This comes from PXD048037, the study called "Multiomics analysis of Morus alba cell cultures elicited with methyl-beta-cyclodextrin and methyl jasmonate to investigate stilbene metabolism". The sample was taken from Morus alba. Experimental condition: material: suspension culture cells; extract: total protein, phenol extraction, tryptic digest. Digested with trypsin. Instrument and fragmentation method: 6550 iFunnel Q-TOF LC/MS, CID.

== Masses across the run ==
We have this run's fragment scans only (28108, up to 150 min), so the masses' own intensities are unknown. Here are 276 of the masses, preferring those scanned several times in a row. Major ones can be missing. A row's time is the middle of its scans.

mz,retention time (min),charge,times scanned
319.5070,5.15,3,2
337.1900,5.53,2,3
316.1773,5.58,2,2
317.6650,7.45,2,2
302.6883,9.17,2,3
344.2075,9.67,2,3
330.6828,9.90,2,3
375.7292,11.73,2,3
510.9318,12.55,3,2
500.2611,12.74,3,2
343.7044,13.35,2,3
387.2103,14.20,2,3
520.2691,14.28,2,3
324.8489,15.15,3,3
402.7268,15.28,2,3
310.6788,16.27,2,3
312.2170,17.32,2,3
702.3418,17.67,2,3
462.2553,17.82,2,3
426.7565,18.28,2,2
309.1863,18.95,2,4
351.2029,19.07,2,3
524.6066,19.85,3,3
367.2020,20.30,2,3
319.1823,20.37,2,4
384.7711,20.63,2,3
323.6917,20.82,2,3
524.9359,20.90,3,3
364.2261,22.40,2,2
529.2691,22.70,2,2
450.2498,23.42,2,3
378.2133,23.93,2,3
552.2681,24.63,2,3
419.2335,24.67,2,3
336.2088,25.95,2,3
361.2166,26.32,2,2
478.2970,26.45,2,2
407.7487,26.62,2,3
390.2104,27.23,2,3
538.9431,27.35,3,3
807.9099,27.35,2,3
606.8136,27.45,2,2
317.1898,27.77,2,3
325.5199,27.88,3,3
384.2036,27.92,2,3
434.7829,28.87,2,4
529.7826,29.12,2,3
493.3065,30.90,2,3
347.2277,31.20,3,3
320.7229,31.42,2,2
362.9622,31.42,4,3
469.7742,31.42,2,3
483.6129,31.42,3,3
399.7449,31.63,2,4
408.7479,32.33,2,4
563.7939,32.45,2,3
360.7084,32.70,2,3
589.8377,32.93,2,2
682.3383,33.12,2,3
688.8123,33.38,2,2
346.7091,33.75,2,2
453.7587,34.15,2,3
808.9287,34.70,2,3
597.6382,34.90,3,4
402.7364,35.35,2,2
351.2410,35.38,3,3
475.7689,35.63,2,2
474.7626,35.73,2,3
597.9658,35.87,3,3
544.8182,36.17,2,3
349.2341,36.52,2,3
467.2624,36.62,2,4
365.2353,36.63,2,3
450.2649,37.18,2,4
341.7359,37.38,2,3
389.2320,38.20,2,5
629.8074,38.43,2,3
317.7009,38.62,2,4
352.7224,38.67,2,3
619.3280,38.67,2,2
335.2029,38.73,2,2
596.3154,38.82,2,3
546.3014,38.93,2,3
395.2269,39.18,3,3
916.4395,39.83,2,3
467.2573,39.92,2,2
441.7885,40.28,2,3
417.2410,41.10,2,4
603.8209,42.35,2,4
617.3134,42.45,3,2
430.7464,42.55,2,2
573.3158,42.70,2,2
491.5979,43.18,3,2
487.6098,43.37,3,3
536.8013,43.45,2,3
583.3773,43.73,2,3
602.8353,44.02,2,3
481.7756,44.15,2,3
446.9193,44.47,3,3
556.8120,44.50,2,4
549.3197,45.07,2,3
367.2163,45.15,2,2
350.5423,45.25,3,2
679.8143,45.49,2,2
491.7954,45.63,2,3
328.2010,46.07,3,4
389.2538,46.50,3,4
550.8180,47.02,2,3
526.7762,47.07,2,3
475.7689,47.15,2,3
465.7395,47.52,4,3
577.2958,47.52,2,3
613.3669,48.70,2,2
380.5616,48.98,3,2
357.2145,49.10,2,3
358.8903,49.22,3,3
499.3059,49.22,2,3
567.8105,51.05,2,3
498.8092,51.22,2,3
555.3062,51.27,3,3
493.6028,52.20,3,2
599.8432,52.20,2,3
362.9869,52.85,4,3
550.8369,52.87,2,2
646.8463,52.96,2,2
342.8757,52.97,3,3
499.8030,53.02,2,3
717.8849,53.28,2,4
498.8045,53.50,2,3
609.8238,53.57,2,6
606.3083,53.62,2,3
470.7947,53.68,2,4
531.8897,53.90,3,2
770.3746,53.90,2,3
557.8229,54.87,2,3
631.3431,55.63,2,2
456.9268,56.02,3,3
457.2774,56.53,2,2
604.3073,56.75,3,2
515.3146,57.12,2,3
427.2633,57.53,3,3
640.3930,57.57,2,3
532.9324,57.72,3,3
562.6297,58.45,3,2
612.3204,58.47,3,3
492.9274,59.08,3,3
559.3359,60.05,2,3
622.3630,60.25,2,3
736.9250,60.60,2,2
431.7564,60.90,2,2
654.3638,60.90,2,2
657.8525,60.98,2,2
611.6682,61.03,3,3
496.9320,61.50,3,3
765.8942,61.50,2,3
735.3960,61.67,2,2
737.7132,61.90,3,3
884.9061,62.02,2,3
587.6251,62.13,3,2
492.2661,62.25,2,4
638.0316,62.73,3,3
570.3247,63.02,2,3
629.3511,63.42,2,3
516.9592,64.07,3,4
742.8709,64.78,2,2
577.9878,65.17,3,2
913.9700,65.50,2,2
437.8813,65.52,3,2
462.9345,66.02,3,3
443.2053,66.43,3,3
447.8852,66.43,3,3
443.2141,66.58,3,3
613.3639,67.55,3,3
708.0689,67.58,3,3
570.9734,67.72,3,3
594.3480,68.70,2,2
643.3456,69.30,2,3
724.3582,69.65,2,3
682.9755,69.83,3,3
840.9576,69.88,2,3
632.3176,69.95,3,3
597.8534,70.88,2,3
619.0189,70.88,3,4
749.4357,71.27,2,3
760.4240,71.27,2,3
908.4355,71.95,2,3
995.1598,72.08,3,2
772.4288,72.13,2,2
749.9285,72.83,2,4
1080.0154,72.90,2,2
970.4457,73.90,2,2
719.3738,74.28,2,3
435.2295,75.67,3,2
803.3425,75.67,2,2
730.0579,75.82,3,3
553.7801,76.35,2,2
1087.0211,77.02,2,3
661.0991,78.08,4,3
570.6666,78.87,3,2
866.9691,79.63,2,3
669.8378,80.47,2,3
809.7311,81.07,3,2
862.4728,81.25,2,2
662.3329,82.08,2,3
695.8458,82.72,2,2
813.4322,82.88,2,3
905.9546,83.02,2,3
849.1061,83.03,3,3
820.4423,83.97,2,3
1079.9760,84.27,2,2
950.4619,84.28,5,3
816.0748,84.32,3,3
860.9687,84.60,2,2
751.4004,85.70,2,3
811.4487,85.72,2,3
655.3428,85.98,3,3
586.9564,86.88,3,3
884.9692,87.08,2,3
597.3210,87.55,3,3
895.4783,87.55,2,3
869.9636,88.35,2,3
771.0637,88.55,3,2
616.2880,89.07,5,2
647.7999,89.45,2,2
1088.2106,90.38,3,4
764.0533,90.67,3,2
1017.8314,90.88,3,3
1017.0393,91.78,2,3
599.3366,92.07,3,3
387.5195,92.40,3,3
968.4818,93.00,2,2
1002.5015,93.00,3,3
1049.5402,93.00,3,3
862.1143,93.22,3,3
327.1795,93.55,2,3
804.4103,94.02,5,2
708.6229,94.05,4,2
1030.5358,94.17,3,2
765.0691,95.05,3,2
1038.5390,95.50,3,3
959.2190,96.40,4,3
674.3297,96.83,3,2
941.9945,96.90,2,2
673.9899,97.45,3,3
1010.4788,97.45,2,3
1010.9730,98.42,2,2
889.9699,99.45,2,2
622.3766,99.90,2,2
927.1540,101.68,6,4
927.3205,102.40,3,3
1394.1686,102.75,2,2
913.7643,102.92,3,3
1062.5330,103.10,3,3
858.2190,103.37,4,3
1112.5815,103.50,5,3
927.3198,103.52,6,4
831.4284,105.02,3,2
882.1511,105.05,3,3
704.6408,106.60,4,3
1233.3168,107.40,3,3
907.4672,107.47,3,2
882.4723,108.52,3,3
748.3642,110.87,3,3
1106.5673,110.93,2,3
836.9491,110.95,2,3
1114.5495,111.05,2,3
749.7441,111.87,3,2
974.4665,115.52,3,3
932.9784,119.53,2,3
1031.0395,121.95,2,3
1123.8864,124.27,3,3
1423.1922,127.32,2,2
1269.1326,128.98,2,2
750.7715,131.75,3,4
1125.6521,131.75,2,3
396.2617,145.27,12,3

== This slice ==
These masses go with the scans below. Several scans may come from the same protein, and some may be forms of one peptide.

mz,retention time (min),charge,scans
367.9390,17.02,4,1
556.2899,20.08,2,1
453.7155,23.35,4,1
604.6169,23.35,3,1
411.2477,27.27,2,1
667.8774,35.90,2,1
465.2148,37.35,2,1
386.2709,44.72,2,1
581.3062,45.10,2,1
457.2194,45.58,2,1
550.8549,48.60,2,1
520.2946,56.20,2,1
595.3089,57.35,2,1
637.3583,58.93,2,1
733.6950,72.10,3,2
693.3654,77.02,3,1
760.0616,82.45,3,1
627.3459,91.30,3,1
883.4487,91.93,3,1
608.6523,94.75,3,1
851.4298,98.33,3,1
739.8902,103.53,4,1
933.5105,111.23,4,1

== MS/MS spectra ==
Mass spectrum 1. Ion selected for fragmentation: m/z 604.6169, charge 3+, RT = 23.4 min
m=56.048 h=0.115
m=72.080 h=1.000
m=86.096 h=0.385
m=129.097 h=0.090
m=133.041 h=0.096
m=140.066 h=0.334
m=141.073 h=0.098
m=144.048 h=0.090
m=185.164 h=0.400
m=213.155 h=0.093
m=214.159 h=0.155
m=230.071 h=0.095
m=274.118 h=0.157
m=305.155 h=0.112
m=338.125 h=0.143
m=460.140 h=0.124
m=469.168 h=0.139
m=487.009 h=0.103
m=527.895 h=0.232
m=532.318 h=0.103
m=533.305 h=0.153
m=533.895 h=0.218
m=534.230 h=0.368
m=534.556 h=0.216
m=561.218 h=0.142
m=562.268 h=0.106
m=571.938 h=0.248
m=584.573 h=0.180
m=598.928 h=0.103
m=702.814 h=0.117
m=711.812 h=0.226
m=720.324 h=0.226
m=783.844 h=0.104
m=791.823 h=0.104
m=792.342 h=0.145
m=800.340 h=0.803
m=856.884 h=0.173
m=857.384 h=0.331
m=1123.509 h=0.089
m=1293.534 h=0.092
First choice: VLC[+57.0215]C[+57.0215]GVC[+57.0215]HTDVHQVK
Match confidence: 90%
Annotation: imm V 72.080; y_13^2 800.340; a_2 185.164; imm L/I 86.096; y_13^3 isotope 534.230; y_14^2 isotope 857.384; y_12^2 720.324; y_12-17^2 711.812; y_13^3 533.895; y_14^2 856.884; int(LC[+57.0215]) 274.118; y_9^2 562.268; y_13-17^2 791.823; imm C(cam) 133.041

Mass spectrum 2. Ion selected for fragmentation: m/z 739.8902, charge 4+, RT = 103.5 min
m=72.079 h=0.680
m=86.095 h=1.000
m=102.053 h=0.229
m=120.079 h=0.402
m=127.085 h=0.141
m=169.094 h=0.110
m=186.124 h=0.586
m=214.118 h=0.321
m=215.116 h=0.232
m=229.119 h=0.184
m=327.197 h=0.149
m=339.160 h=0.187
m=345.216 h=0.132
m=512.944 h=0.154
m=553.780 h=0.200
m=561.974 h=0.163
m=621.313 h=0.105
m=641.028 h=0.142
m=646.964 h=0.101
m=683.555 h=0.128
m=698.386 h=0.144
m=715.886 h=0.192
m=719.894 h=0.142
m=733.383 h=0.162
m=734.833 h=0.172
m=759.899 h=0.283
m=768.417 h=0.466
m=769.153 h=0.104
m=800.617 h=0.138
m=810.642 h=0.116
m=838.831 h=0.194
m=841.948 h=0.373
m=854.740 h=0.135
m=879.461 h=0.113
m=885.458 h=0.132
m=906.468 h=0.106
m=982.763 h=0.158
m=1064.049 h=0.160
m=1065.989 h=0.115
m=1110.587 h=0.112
First choice: NVLEFDISKVEFPK[+43.0058]SLVSLDLNHNR
Match confidence: 25%
Close rivals: something else - 75%
Annotation: imm L/I 86.095; imm V 72.079; a_2 186.124; y_13^2 768.417; imm F 120.079; y_14^2 841.948; b_2 214.118; b_13^2 759.899; int(DI) 229.119; b_3 327.197; y_12^2 719.894; y_15^2 906.468

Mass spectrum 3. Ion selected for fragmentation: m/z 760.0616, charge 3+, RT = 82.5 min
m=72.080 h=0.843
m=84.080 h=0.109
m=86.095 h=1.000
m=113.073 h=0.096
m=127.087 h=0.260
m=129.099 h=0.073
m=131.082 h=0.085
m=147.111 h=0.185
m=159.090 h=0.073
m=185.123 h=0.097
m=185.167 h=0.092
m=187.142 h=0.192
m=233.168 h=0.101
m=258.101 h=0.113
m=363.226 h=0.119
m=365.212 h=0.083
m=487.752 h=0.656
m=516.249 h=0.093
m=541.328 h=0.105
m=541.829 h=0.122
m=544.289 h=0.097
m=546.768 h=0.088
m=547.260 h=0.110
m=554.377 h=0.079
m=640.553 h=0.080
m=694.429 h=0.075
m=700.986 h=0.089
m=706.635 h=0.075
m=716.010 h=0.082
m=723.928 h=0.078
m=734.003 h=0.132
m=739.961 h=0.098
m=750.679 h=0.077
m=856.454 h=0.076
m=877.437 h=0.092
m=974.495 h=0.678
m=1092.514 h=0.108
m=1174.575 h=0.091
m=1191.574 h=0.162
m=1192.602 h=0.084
First choice: TLGLEYDEK[+43.0058]VLPSIGNEVMK
Match confidence: 30%
Close rivals: [+43.0058]-TLGLEYDEKVLPSIGNEVMK - 10%; something else - 60%
The site of the modification is ambiguous.
Annotation, taking the likeliest candidate: imm L/I 86.095; imm V 72.080; y_9 974.495; y_9^2 487.752; a_2 187.142; y_1 147.111; b_10 1191.574; imm K-17 84.080; b_9 1092.514; y_10^2 544.289; y_8 877.437; b_10-17 1174.575; b_9^2 546.768

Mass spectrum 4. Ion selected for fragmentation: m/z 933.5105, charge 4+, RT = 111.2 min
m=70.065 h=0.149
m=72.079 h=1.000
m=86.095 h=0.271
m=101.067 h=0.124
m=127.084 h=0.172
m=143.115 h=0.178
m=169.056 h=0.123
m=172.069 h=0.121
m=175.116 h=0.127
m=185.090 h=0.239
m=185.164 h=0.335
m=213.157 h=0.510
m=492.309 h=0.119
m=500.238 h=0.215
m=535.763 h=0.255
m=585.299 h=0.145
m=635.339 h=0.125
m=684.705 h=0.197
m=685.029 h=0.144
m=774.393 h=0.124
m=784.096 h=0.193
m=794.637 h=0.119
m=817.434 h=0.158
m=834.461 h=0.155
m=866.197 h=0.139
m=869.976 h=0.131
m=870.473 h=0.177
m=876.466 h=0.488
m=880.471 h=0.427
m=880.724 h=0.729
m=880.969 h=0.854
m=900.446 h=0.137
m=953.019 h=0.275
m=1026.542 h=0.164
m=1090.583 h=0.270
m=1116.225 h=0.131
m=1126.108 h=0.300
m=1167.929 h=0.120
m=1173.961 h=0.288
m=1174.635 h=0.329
First choice: VLPSIGNEVMK[+43.0058]AVVAQFNADQLLTDRPHVSALVR
Match confidence: 30%
Close rivals: something else - 70%
Annotation: imm V 72.079; y_32^4 2nd isotope 880.969; y_32^4 isotope 880.724; b_2 213.157; y_32^4 880.471; a_2 185.164; y_20^2 1126.108; y_17^2 953.019; imm L/I 86.095; y_19^2 1090.583; y_18^3 684.705; y_21^3 784.096; y_18^2 1026.542; imm P 70.065; y_1 175.116; b_5-18 492.309

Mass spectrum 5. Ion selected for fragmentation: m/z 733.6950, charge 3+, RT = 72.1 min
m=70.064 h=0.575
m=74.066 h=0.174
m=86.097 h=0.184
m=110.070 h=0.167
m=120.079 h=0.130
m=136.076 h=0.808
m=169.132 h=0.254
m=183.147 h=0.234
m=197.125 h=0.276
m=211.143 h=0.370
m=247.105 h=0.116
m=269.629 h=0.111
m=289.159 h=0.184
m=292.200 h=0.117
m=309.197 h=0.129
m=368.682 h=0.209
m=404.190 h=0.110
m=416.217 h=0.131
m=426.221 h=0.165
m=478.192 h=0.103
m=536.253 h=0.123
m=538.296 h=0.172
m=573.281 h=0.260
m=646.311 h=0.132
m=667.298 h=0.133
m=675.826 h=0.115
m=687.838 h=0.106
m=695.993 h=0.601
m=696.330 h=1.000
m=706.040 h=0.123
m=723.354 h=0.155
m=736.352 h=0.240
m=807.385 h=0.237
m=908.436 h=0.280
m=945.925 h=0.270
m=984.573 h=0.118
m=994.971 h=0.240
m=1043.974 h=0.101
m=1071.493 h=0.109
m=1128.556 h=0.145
First choice: IPVGGNLQSFDYTAYFHNR
Match confidence: 99%
Annotation: y_18^3 isotope 696.330; imm Y 136.076; y_18^3 695.993; imm P 70.064; b_2 211.143; y_7 908.436; y_4 573.281; y_5 736.352; y_17^2 994.971; y_6 807.385; a_2 183.147; y_5^2 368.682; imm L/I 86.097; y_2 289.159; b_6 538.296; imm H 110.070; y_3 426.221; b_11 1128.556; y_10^2 667.298; imm F 120.079; y_8^2 536.253; b_3-18 292.200; y_6^2 404.190; y_8 1071.493; int(QSFD) 478.192

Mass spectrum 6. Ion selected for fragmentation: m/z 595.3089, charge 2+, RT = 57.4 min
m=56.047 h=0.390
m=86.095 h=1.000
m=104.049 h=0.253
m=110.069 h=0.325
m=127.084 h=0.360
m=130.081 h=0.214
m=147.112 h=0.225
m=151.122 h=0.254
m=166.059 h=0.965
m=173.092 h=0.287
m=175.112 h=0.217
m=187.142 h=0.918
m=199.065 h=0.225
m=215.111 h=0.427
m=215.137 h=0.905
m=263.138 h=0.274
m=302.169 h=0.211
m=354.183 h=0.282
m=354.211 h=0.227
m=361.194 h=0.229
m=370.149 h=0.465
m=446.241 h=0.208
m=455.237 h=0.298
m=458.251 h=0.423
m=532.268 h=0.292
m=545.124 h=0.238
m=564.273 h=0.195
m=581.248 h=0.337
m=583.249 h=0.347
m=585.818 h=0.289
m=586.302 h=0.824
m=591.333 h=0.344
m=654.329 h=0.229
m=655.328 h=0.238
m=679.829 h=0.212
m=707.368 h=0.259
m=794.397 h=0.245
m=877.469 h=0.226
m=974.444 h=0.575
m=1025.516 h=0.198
First choice: [+27.9949]-HFGLTQSMLK
Match confidence: 90%
Annotation: imm L/I 86.095; b_1 166.059; b_3 370.149; imm H 110.069; y_6 707.368; y_8 877.469; y_1 147.112

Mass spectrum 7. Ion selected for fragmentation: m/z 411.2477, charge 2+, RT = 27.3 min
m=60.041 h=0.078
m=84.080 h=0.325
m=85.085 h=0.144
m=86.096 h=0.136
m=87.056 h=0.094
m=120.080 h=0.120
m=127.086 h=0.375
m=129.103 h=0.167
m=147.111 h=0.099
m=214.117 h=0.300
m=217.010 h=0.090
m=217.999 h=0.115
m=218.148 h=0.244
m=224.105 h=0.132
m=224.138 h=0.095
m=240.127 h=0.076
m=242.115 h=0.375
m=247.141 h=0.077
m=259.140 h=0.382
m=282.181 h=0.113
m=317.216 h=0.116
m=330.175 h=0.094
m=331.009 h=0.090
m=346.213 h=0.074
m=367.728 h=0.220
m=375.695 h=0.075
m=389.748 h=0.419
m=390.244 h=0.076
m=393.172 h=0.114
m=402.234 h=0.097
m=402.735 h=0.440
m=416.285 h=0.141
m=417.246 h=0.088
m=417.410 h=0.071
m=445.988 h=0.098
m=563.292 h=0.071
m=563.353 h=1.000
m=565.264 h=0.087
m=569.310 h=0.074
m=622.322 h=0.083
First choice: SK[+43.0058]FVVAK
Match confidence: 90%
Annotation: y_5 563.353; prec-17^2 402.735; b_2 259.140; b_2-17 242.115; imm K-17 84.080; y_2 218.148; y_6^2 367.728; y_1-18 129.103; y_4 416.285; imm F 120.080; y_3 317.216; y_5^2 282.181; y_1 147.111; prec-18^2 402.234; int(FVVA) 417.246; int(FV) 247.141; int(FVV) 346.213

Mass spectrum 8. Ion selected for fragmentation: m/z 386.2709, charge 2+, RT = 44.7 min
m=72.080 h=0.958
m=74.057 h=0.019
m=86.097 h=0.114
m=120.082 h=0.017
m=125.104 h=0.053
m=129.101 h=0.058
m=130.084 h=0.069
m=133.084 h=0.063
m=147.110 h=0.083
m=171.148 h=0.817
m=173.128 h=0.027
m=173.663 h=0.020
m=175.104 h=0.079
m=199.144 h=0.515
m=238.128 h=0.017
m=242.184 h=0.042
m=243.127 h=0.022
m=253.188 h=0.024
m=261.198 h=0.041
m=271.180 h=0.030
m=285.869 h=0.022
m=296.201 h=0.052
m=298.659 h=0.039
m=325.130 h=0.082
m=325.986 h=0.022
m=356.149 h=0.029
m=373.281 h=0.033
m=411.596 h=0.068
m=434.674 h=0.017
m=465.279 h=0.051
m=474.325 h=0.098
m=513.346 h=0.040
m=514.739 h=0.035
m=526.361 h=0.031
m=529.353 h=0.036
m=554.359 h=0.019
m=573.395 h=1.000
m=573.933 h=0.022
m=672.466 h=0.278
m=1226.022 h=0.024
First choice: VVVTLIK
Match confidence: 98%
Annotation: y_5 573.395; imm V 72.080; a_2 171.148; b_2 199.144; y_6 672.466; imm L/I 86.097; y_4 474.325; y_1 147.110; y_1-17 130.084; y_1-18 129.101; y_2-18 242.184; y_3 373.281

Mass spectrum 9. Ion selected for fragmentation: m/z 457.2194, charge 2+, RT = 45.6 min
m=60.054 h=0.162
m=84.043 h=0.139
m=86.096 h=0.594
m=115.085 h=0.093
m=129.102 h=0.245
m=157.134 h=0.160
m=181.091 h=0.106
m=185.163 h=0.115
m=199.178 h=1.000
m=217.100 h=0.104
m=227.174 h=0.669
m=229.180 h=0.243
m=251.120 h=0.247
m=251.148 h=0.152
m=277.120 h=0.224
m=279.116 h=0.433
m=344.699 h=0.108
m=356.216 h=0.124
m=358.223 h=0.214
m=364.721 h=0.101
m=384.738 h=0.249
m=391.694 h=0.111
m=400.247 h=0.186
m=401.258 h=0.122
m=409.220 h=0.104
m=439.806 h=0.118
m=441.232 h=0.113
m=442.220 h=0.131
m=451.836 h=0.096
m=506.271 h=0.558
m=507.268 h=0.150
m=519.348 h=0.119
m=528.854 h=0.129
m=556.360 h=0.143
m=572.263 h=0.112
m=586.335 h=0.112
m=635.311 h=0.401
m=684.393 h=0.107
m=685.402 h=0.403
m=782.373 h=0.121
First choice: MFEPSFR
Match confidence: 90%
Annotation: y_4 506.271; b_2 279.116; y_5 635.311; a_2 251.120; imm E-18 84.043; y_6 782.373; y_6^2 391.694; y_3 409.220

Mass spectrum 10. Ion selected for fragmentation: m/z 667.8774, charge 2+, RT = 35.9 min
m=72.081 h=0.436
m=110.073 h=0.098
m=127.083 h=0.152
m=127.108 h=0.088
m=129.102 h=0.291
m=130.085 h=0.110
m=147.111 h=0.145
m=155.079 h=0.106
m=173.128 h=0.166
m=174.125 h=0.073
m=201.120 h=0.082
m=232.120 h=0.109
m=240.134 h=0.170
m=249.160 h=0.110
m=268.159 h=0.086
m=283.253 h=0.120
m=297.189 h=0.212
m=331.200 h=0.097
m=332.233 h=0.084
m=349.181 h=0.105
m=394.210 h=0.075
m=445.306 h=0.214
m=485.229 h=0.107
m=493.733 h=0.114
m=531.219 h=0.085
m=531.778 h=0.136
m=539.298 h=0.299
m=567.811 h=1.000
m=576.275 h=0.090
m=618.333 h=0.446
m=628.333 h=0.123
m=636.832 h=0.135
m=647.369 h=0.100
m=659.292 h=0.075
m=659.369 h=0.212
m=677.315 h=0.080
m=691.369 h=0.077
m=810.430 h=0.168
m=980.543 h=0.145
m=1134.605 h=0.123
First choice: none found

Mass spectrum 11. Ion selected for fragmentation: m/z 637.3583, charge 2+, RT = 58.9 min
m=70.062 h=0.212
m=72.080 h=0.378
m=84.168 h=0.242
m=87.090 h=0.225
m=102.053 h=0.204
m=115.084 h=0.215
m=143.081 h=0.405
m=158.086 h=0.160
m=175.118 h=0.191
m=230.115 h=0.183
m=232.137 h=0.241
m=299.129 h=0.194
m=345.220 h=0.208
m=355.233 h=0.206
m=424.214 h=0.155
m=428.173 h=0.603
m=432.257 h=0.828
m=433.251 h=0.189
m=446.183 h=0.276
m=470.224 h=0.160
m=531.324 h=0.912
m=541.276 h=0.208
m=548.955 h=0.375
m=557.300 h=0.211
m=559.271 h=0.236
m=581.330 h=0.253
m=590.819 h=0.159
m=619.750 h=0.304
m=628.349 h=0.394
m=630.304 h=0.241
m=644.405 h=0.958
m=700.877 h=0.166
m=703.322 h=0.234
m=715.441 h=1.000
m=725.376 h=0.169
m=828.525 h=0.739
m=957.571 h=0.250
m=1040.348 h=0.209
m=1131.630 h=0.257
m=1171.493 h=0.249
First choice: AASSELAIVSLGR
Match confidence: 99%
Annotation: y_7 715.441; y_6 644.405; y_5 531.324; y_4 432.257; y_8 828.525; b_5-18 428.173; b_2 143.081; prec-18^2 628.349; imm V 72.080; b_5 446.183; y_11 1131.630; y_9 957.571; y_2 232.137; b_7 630.304; b_6 559.271; y_3 345.220; b_4-18 299.129; y_1 175.118; b_3 230.115; b_8-18 725.376

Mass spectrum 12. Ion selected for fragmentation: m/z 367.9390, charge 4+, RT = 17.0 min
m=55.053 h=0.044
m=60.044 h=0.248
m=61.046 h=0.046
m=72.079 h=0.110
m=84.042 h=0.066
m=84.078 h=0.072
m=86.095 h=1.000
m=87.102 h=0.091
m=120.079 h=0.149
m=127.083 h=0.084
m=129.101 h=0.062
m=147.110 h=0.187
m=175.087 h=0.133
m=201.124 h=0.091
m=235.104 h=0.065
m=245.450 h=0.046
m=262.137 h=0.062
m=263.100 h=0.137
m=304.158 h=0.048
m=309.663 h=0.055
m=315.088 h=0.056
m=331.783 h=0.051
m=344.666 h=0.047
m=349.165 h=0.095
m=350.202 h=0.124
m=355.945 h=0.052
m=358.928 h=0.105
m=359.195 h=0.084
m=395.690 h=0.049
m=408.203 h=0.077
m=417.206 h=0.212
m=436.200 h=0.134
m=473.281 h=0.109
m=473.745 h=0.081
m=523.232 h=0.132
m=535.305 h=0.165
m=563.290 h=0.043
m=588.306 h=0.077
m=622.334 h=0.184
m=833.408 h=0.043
First choice: AMGHHVTVISSSDK
Match confidence: 90%
Annotation: imm L/I 86.095; imm S 60.044; b_8^2 417.206; y_1 147.110; y_4 436.200; y_3^2 175.087; y_5 523.232; imm V 72.079; y_3 349.165; int(VT) 201.124; y_7-18^2 359.195; b_9^2 473.745; b_8-18^2 408.203; y_2 262.137; y_1-18 129.101; y_6-18^2 309.663; b_7^3 245.450; imm S isotope 61.046; b_8 833.408

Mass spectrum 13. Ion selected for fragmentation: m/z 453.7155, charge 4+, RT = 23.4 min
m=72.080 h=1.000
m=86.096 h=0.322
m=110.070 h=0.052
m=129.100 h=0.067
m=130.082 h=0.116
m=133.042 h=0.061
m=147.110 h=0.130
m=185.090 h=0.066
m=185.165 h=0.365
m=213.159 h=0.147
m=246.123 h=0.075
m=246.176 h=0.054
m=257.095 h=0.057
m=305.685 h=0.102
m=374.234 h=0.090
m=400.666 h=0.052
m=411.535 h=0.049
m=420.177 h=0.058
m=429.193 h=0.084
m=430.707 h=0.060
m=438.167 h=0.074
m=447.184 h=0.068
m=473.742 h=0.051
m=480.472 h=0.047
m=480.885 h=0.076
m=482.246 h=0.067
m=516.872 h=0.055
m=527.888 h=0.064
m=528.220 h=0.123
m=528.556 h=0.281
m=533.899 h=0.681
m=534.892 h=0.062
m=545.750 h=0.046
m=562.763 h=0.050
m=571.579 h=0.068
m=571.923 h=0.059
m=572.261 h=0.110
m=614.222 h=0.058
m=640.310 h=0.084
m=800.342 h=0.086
First choice: VLC[+57.0215]C[+57.0215]GVC[+57.0215]HTDVHQVK
Match confidence: 99%
Annotation: imm V 72.080; y_13^3 533.899; a_2 185.165; imm L/I 86.096; b_2 213.159; y_1 147.110; y_5^2 305.685; y_3 374.234; y_13^2 800.342; y_11^2 640.310; y_14^3 571.579; y_8^2 482.246; y_1-18 129.100; imm C(cam) 133.042; y_2 246.176; imm H 110.070; y_8-17^2 473.742

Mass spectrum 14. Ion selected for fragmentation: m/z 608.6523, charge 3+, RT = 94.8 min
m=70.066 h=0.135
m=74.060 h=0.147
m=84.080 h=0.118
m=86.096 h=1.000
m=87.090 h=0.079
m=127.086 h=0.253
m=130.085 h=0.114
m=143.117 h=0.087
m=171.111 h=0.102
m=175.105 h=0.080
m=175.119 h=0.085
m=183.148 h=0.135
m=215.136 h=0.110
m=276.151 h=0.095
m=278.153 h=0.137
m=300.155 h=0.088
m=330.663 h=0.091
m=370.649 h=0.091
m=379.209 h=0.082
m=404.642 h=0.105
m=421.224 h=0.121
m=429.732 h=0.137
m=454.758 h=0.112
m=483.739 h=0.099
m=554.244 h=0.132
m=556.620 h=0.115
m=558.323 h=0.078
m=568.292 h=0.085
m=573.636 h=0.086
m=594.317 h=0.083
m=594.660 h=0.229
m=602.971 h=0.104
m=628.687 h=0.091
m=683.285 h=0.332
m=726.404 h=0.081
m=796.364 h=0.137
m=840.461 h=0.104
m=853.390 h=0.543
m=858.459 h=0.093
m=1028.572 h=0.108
First choice: LPDIFK[+43.0058]TLGLEYDEK
Match confidence: 70%
Close rivals: [+43.0058]-LPDIFKTLGLEYDEK - 20%; something else - 10%
The site of the modification is ambiguous.
Annotation, taking the likeliest candidate: imm L/I 86.096; y_7 853.390; y_5 683.285; y_1^2 74.060; y_6 796.364; b_7^2 429.732; a_2 183.148; imm P 70.066; y_4 554.244; b_7-17^2 421.224; imm K-17 84.080; y_1-17 130.085; int(TL) 215.136; b_9 1028.572; b_7-18 840.461; prec-17^3 602.971; int(LG) 171.111; y_8^2 483.739; y_2 276.151; b_7 858.459; int(GLE) 300.155; int(LG-28) 143.117; b_6^2 379.209

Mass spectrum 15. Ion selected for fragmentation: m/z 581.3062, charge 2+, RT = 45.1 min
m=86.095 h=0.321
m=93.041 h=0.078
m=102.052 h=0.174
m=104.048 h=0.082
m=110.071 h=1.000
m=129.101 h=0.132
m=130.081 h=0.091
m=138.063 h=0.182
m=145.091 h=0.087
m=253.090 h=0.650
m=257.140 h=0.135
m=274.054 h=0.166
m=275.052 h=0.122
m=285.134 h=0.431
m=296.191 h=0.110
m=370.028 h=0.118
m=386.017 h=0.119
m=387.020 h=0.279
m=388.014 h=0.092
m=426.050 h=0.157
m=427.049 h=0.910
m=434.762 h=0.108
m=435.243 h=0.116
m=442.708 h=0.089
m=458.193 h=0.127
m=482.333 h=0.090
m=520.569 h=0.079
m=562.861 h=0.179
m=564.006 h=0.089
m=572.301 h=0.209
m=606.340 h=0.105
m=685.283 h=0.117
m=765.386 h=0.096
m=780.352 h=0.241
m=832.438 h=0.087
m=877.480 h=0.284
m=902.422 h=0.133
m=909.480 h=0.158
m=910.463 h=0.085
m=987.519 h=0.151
First choice: HFGLTQSMLK
Match confidence: 90%
Annotation: imm H 110.071; b_2 285.134; imm L/I 86.095; y_8 877.480; prec-18^2 572.301; a_2 257.140; b_8 902.422; y_1-18 129.101; y_5 606.340; b_8-18^2 442.708

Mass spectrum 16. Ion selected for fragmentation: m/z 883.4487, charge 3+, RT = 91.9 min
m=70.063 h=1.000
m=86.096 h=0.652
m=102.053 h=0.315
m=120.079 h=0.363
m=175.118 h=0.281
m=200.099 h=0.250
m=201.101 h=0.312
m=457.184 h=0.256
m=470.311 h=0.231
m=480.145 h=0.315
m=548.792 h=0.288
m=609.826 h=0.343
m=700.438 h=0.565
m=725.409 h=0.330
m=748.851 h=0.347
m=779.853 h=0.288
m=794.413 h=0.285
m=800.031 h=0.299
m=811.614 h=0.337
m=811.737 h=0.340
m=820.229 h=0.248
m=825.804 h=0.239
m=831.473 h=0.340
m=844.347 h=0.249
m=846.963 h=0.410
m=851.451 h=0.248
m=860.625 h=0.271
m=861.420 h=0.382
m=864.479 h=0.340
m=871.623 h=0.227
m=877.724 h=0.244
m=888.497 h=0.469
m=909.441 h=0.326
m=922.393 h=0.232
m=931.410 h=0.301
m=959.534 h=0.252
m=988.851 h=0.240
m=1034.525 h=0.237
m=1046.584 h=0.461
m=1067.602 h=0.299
First choice: AQGESESAK[+43.0058]LISDATASAGMGLIELR
Match confidence: 40%
Close rivals: something else - 60%
Annotation: imm L/I 86.096; y_6 700.438; y_8 888.497; y_10 1046.584; y_12^2 609.826; y_7 831.473; b_19^2 909.441; b_9 931.410; y_16-17^2 794.413; y_1 175.118; y_9 959.534; b_2 200.099

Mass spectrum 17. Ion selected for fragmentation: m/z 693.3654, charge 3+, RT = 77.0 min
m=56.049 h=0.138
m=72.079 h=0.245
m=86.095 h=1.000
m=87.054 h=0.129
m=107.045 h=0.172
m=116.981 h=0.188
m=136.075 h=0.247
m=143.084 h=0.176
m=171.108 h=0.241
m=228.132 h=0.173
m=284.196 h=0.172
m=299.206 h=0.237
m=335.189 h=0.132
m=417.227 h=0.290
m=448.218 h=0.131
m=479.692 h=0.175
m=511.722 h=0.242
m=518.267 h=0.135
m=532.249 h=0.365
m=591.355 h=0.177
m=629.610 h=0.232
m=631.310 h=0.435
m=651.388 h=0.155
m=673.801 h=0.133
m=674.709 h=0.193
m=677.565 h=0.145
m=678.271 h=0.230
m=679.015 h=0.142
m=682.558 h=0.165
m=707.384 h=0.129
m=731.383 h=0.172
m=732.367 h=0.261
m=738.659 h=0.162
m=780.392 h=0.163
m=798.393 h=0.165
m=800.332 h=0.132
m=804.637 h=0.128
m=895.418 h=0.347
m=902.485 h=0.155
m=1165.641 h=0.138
First choice: GLGVGATILNSSLYTVDGGQR
Match confidence: 90%
Annotation: imm L/I 86.095; y_6 631.310; y_5 532.249; y_8 895.418; y_4 417.227; y_7 732.367; imm Y 136.075; imm V 72.079; b_3 228.132; b_8-18 651.388; b_13-18 1165.641; y_8^2 448.218

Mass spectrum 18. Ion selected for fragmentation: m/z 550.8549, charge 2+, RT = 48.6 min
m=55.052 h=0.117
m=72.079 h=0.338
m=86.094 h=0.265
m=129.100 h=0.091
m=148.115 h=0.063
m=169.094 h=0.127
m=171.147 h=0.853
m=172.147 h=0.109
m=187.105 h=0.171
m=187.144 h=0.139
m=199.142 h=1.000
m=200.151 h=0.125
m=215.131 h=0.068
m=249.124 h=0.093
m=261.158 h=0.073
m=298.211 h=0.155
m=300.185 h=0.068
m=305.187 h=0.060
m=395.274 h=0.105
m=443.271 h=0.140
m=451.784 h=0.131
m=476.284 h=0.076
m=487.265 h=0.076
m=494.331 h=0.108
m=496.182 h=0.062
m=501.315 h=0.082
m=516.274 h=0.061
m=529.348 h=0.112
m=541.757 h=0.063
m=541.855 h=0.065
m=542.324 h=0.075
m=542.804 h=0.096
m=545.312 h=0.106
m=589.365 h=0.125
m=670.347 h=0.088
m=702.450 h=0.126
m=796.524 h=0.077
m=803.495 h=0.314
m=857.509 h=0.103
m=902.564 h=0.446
Against scan 8, the neutral mass is about 329.17 Da heavier. Shared peaks include scan 8's b_2. Shifted by that mass: scan 8's y_1 to 476.284 (y_4 here), y_3 to 702.450 (y_6 here), y_4 to 803.495 (y_7 here), y_5 to 902.564 (y_8 here).
First choice: VVVTLIK[+43.0058]ASK
Match confidence: 80%
Close rivals: VVVTLIKASK[+43.0058] - 5%
The site of the modification is ambiguous.
Annotation, taking the likeliest candidate: b_2 199.142; a_2 171.147; y_8 902.564; imm V 72.079; y_7 803.495; imm L/I 86.094; b_3 298.211; y_8-17^2 443.271; y_8^2 451.784; y_6 702.450; y_5 589.365; b_5-18 494.331; y_9^2 501.315; b_7 796.524; y_4 476.284; prec-18^2 541.855; y_3 305.187

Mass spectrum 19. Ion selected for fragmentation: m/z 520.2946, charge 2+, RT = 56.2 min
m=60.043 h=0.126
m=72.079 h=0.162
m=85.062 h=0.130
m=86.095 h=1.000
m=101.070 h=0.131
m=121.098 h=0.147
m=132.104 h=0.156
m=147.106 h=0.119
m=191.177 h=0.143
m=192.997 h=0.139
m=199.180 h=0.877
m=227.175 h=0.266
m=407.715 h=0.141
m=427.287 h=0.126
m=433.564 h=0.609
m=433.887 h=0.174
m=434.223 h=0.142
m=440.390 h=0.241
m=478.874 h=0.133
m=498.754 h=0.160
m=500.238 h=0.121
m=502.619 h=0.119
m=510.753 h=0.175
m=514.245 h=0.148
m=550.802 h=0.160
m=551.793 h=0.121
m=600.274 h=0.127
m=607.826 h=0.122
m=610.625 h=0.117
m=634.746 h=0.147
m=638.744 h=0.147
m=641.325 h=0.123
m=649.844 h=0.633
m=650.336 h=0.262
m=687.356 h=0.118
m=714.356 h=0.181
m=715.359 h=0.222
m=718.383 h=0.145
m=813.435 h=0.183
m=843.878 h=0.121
First choice: LLVTYFQR
Match confidence: 85%
Close rivals: something else - 15%
Annotation: imm L/I 86.095; a_2 199.180; b_2 227.175; y_6 813.435; y_5 714.356; imm V 72.079; imm Q 101.070; b_4 427.287

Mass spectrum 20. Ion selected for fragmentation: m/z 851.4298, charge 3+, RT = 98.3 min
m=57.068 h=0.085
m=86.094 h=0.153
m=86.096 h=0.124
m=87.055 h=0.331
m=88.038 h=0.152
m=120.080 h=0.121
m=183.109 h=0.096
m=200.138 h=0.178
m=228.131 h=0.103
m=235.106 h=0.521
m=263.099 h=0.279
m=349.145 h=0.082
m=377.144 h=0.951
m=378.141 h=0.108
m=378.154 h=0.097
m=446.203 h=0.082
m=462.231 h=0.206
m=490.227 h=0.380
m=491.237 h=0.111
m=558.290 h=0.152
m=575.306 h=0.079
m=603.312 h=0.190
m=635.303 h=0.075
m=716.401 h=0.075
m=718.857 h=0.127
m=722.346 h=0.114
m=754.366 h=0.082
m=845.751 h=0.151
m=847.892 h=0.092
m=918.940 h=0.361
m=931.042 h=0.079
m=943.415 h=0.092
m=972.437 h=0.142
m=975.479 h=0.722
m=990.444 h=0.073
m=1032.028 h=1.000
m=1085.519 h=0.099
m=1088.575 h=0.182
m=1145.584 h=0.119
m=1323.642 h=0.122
First choice: DFNILLDDVAITHLSYSPEFSR
Match confidence: 99%
Annotation: y_18^2 1032.028; b_3 377.144; y_17^2 975.479; a_2 235.106; b_4 490.227; y_16^2 918.940; imm N 87.055; b_2 263.099; a_4 462.231; b_5 603.312; y_19^2 1088.575; int(NI-28) 200.138; a_1 88.038; prec-17^3 845.751; y_8 972.437; y_12^2 718.857; imm L/I 86.096; y_11 1323.642; imm F 120.080; y_20^2 1145.584; y_6 722.346; int(NI) 228.131; y_9 1085.519; y_13^2 754.366; a_3 349.145; y_5 635.303; b_6 716.401

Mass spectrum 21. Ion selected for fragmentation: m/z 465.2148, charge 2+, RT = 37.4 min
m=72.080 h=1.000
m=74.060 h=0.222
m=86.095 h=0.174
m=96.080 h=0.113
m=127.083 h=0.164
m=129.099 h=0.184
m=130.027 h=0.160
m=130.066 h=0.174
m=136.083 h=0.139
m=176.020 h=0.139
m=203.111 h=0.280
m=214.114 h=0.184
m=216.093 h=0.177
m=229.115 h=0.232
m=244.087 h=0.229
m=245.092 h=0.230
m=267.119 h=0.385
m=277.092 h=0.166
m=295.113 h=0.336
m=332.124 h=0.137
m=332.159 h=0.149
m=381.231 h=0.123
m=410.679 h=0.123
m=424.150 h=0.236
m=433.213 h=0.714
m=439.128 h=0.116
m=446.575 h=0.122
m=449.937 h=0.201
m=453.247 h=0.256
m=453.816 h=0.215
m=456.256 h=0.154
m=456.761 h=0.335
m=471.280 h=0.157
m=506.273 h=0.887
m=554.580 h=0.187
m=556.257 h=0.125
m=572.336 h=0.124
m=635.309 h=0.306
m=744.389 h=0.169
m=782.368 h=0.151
Against scan 9, the neutral mass is about 15.99 Da heavier. Shared peaks include scan 9's y_4, y_5 and y_6. Shifted by that mass: scan 9's b_2 to 295.113.
First choice: M[+15.9949]FEPSFR
Match confidence: 90%
Annotation: y_4 506.273; prec-64^2 433.213; a_2 267.119; b_2 295.113; y_5 635.309; b_3 424.150; y_6 782.368; int(PSF) 332.159

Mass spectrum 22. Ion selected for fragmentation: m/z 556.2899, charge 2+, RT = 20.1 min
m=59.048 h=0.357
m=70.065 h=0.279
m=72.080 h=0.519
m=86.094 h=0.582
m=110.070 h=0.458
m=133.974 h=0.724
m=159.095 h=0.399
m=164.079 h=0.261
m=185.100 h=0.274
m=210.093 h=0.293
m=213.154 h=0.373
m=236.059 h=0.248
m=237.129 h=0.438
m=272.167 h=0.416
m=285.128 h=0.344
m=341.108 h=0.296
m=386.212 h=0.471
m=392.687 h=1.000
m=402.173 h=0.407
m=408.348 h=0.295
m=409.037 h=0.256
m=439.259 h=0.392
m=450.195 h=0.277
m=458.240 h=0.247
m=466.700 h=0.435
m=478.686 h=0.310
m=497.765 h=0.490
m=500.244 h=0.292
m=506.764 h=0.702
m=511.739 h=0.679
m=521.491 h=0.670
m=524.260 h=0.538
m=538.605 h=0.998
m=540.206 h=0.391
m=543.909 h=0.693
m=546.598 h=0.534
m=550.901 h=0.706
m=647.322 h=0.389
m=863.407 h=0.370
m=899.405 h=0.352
First choice: VIDHFNNPR
Match confidence: 95%
Annotation: imm L/I 86.094; imm V 72.080; y_3 386.212; imm H 110.070; y_2 272.167; y_5 647.322; y_7 899.405; imm P 70.065

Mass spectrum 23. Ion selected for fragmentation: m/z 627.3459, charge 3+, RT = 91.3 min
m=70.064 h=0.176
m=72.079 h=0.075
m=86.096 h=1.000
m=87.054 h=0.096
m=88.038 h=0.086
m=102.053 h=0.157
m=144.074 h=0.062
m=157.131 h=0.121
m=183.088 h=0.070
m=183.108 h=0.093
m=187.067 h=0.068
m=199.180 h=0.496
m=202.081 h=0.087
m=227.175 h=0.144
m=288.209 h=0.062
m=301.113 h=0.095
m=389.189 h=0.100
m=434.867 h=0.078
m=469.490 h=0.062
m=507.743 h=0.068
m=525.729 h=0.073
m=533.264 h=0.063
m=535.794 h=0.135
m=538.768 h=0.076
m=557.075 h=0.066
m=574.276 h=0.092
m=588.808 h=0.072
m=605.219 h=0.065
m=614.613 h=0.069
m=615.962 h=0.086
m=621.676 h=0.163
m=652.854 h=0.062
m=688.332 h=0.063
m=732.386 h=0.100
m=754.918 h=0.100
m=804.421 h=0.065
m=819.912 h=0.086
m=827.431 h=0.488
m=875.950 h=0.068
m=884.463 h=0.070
First choice: no peptide assigned

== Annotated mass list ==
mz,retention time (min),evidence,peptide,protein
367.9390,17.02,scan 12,AMGHHVTVISSSDK,CAD1
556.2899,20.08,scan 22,VIDHFNNPR,Iron-sulfur cluster assembly protein (W9RQC1)
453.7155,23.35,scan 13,VLC[+57.0215]C[+57.0215]GVC[+57.0215]HTDVHQVK,CAD1
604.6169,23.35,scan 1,VLC[+57.0215]C[+57.0215]GVC[+57.0215]HTDVHQVK,CAD1
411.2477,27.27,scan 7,SK[+43.0058]FVVAK,Prohibitin (W9S8G3)
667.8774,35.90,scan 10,unassigned,-
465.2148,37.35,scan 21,M[+15.9949]FEPSFR,31 kDa ribonucleoprotein (W9RV57)
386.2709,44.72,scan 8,VVVTLIK,Calcyclin-binding protein (W9S6M3)
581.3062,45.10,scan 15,HFGLTQSMLK,CAD1
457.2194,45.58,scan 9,MFEPSFR,31 kDa ribonucleoprotein (W9RV57)
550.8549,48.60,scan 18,VVVTLIK[+43.0058]ASK (site uncertain),Calcyclin-binding protein (W9S6M3)
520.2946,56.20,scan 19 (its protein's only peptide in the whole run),LLVTYFQR,Golgin candidate 4 (W9R007) (rests on one peptide)
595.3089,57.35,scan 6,[+27.9949]-HFGLTQSMLK,CAD1
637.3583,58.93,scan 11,AASSELAIVSLGR,Uncharacterized protein (W9SEW8)
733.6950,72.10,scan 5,IPVGGNLQSFDYTAYFHNR,Polygalacturonase inhibitor (W9SID6)
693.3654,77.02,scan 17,GLGVGATILNSSLYTVDGGQR,Prohibitin (W9S8G3)
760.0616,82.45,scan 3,TLGLEYDEK[+43.0058]VLPSIGNEVMK (only a guess),"Prohibitin (W9S8G3), if the peptide is right"
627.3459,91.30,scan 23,unassigned,-
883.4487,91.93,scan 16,AQGESESAK[+43.0058]LISDATASAGMGLIELR (only a guess),"Prohibitin (W9S8G3), if the peptide is right"
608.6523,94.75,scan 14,LPDIFK[+43.0058]TLGLEYDEK (site uncertain),Prohibitin (W9S8G3)
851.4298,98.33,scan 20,DFNILLDDVAITHLSYSPEFSR,Prohibitin (W9S8G3)
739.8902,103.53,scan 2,NVLEFDISKVEFPK[+43.0058]SLVSLDLNHNR (only a guess),"Polygalacturonase inhibitor (W9SID6), if the peptide is right"
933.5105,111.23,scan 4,VLPSIGNEVMK[+43.0058]AVVAQFNADQLLTDRPHVSALVR (only a guess),"Prohibitin (W9S8G3), if the peptide is right"

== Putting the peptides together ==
- Scans 1, 6, 12, 13 and 15: 3 peptides of Cinnamyl alcohol dehydrogenase (CAD1, A0A679C7U4, Morus alba). These scans cover residues 41-55, 174-183 and 202-215 of its 357 residues.
- Scans 7, 14, 17 and 20: 4 peptides of Prohibitin (L484_017655, W9S8G3, Morus notabilis). These scans cover residues 20-40, 108-122, 165-186 and 201-207 of its 279 residues. Scans 3, 4 and 16 may belong here too.
- Scans 8 and 18: 2 peptides of Calcyclin-binding protein (L484_021659, W9S6M3, Morus notabilis). These scans cover residues 142-151 of its 217 residues.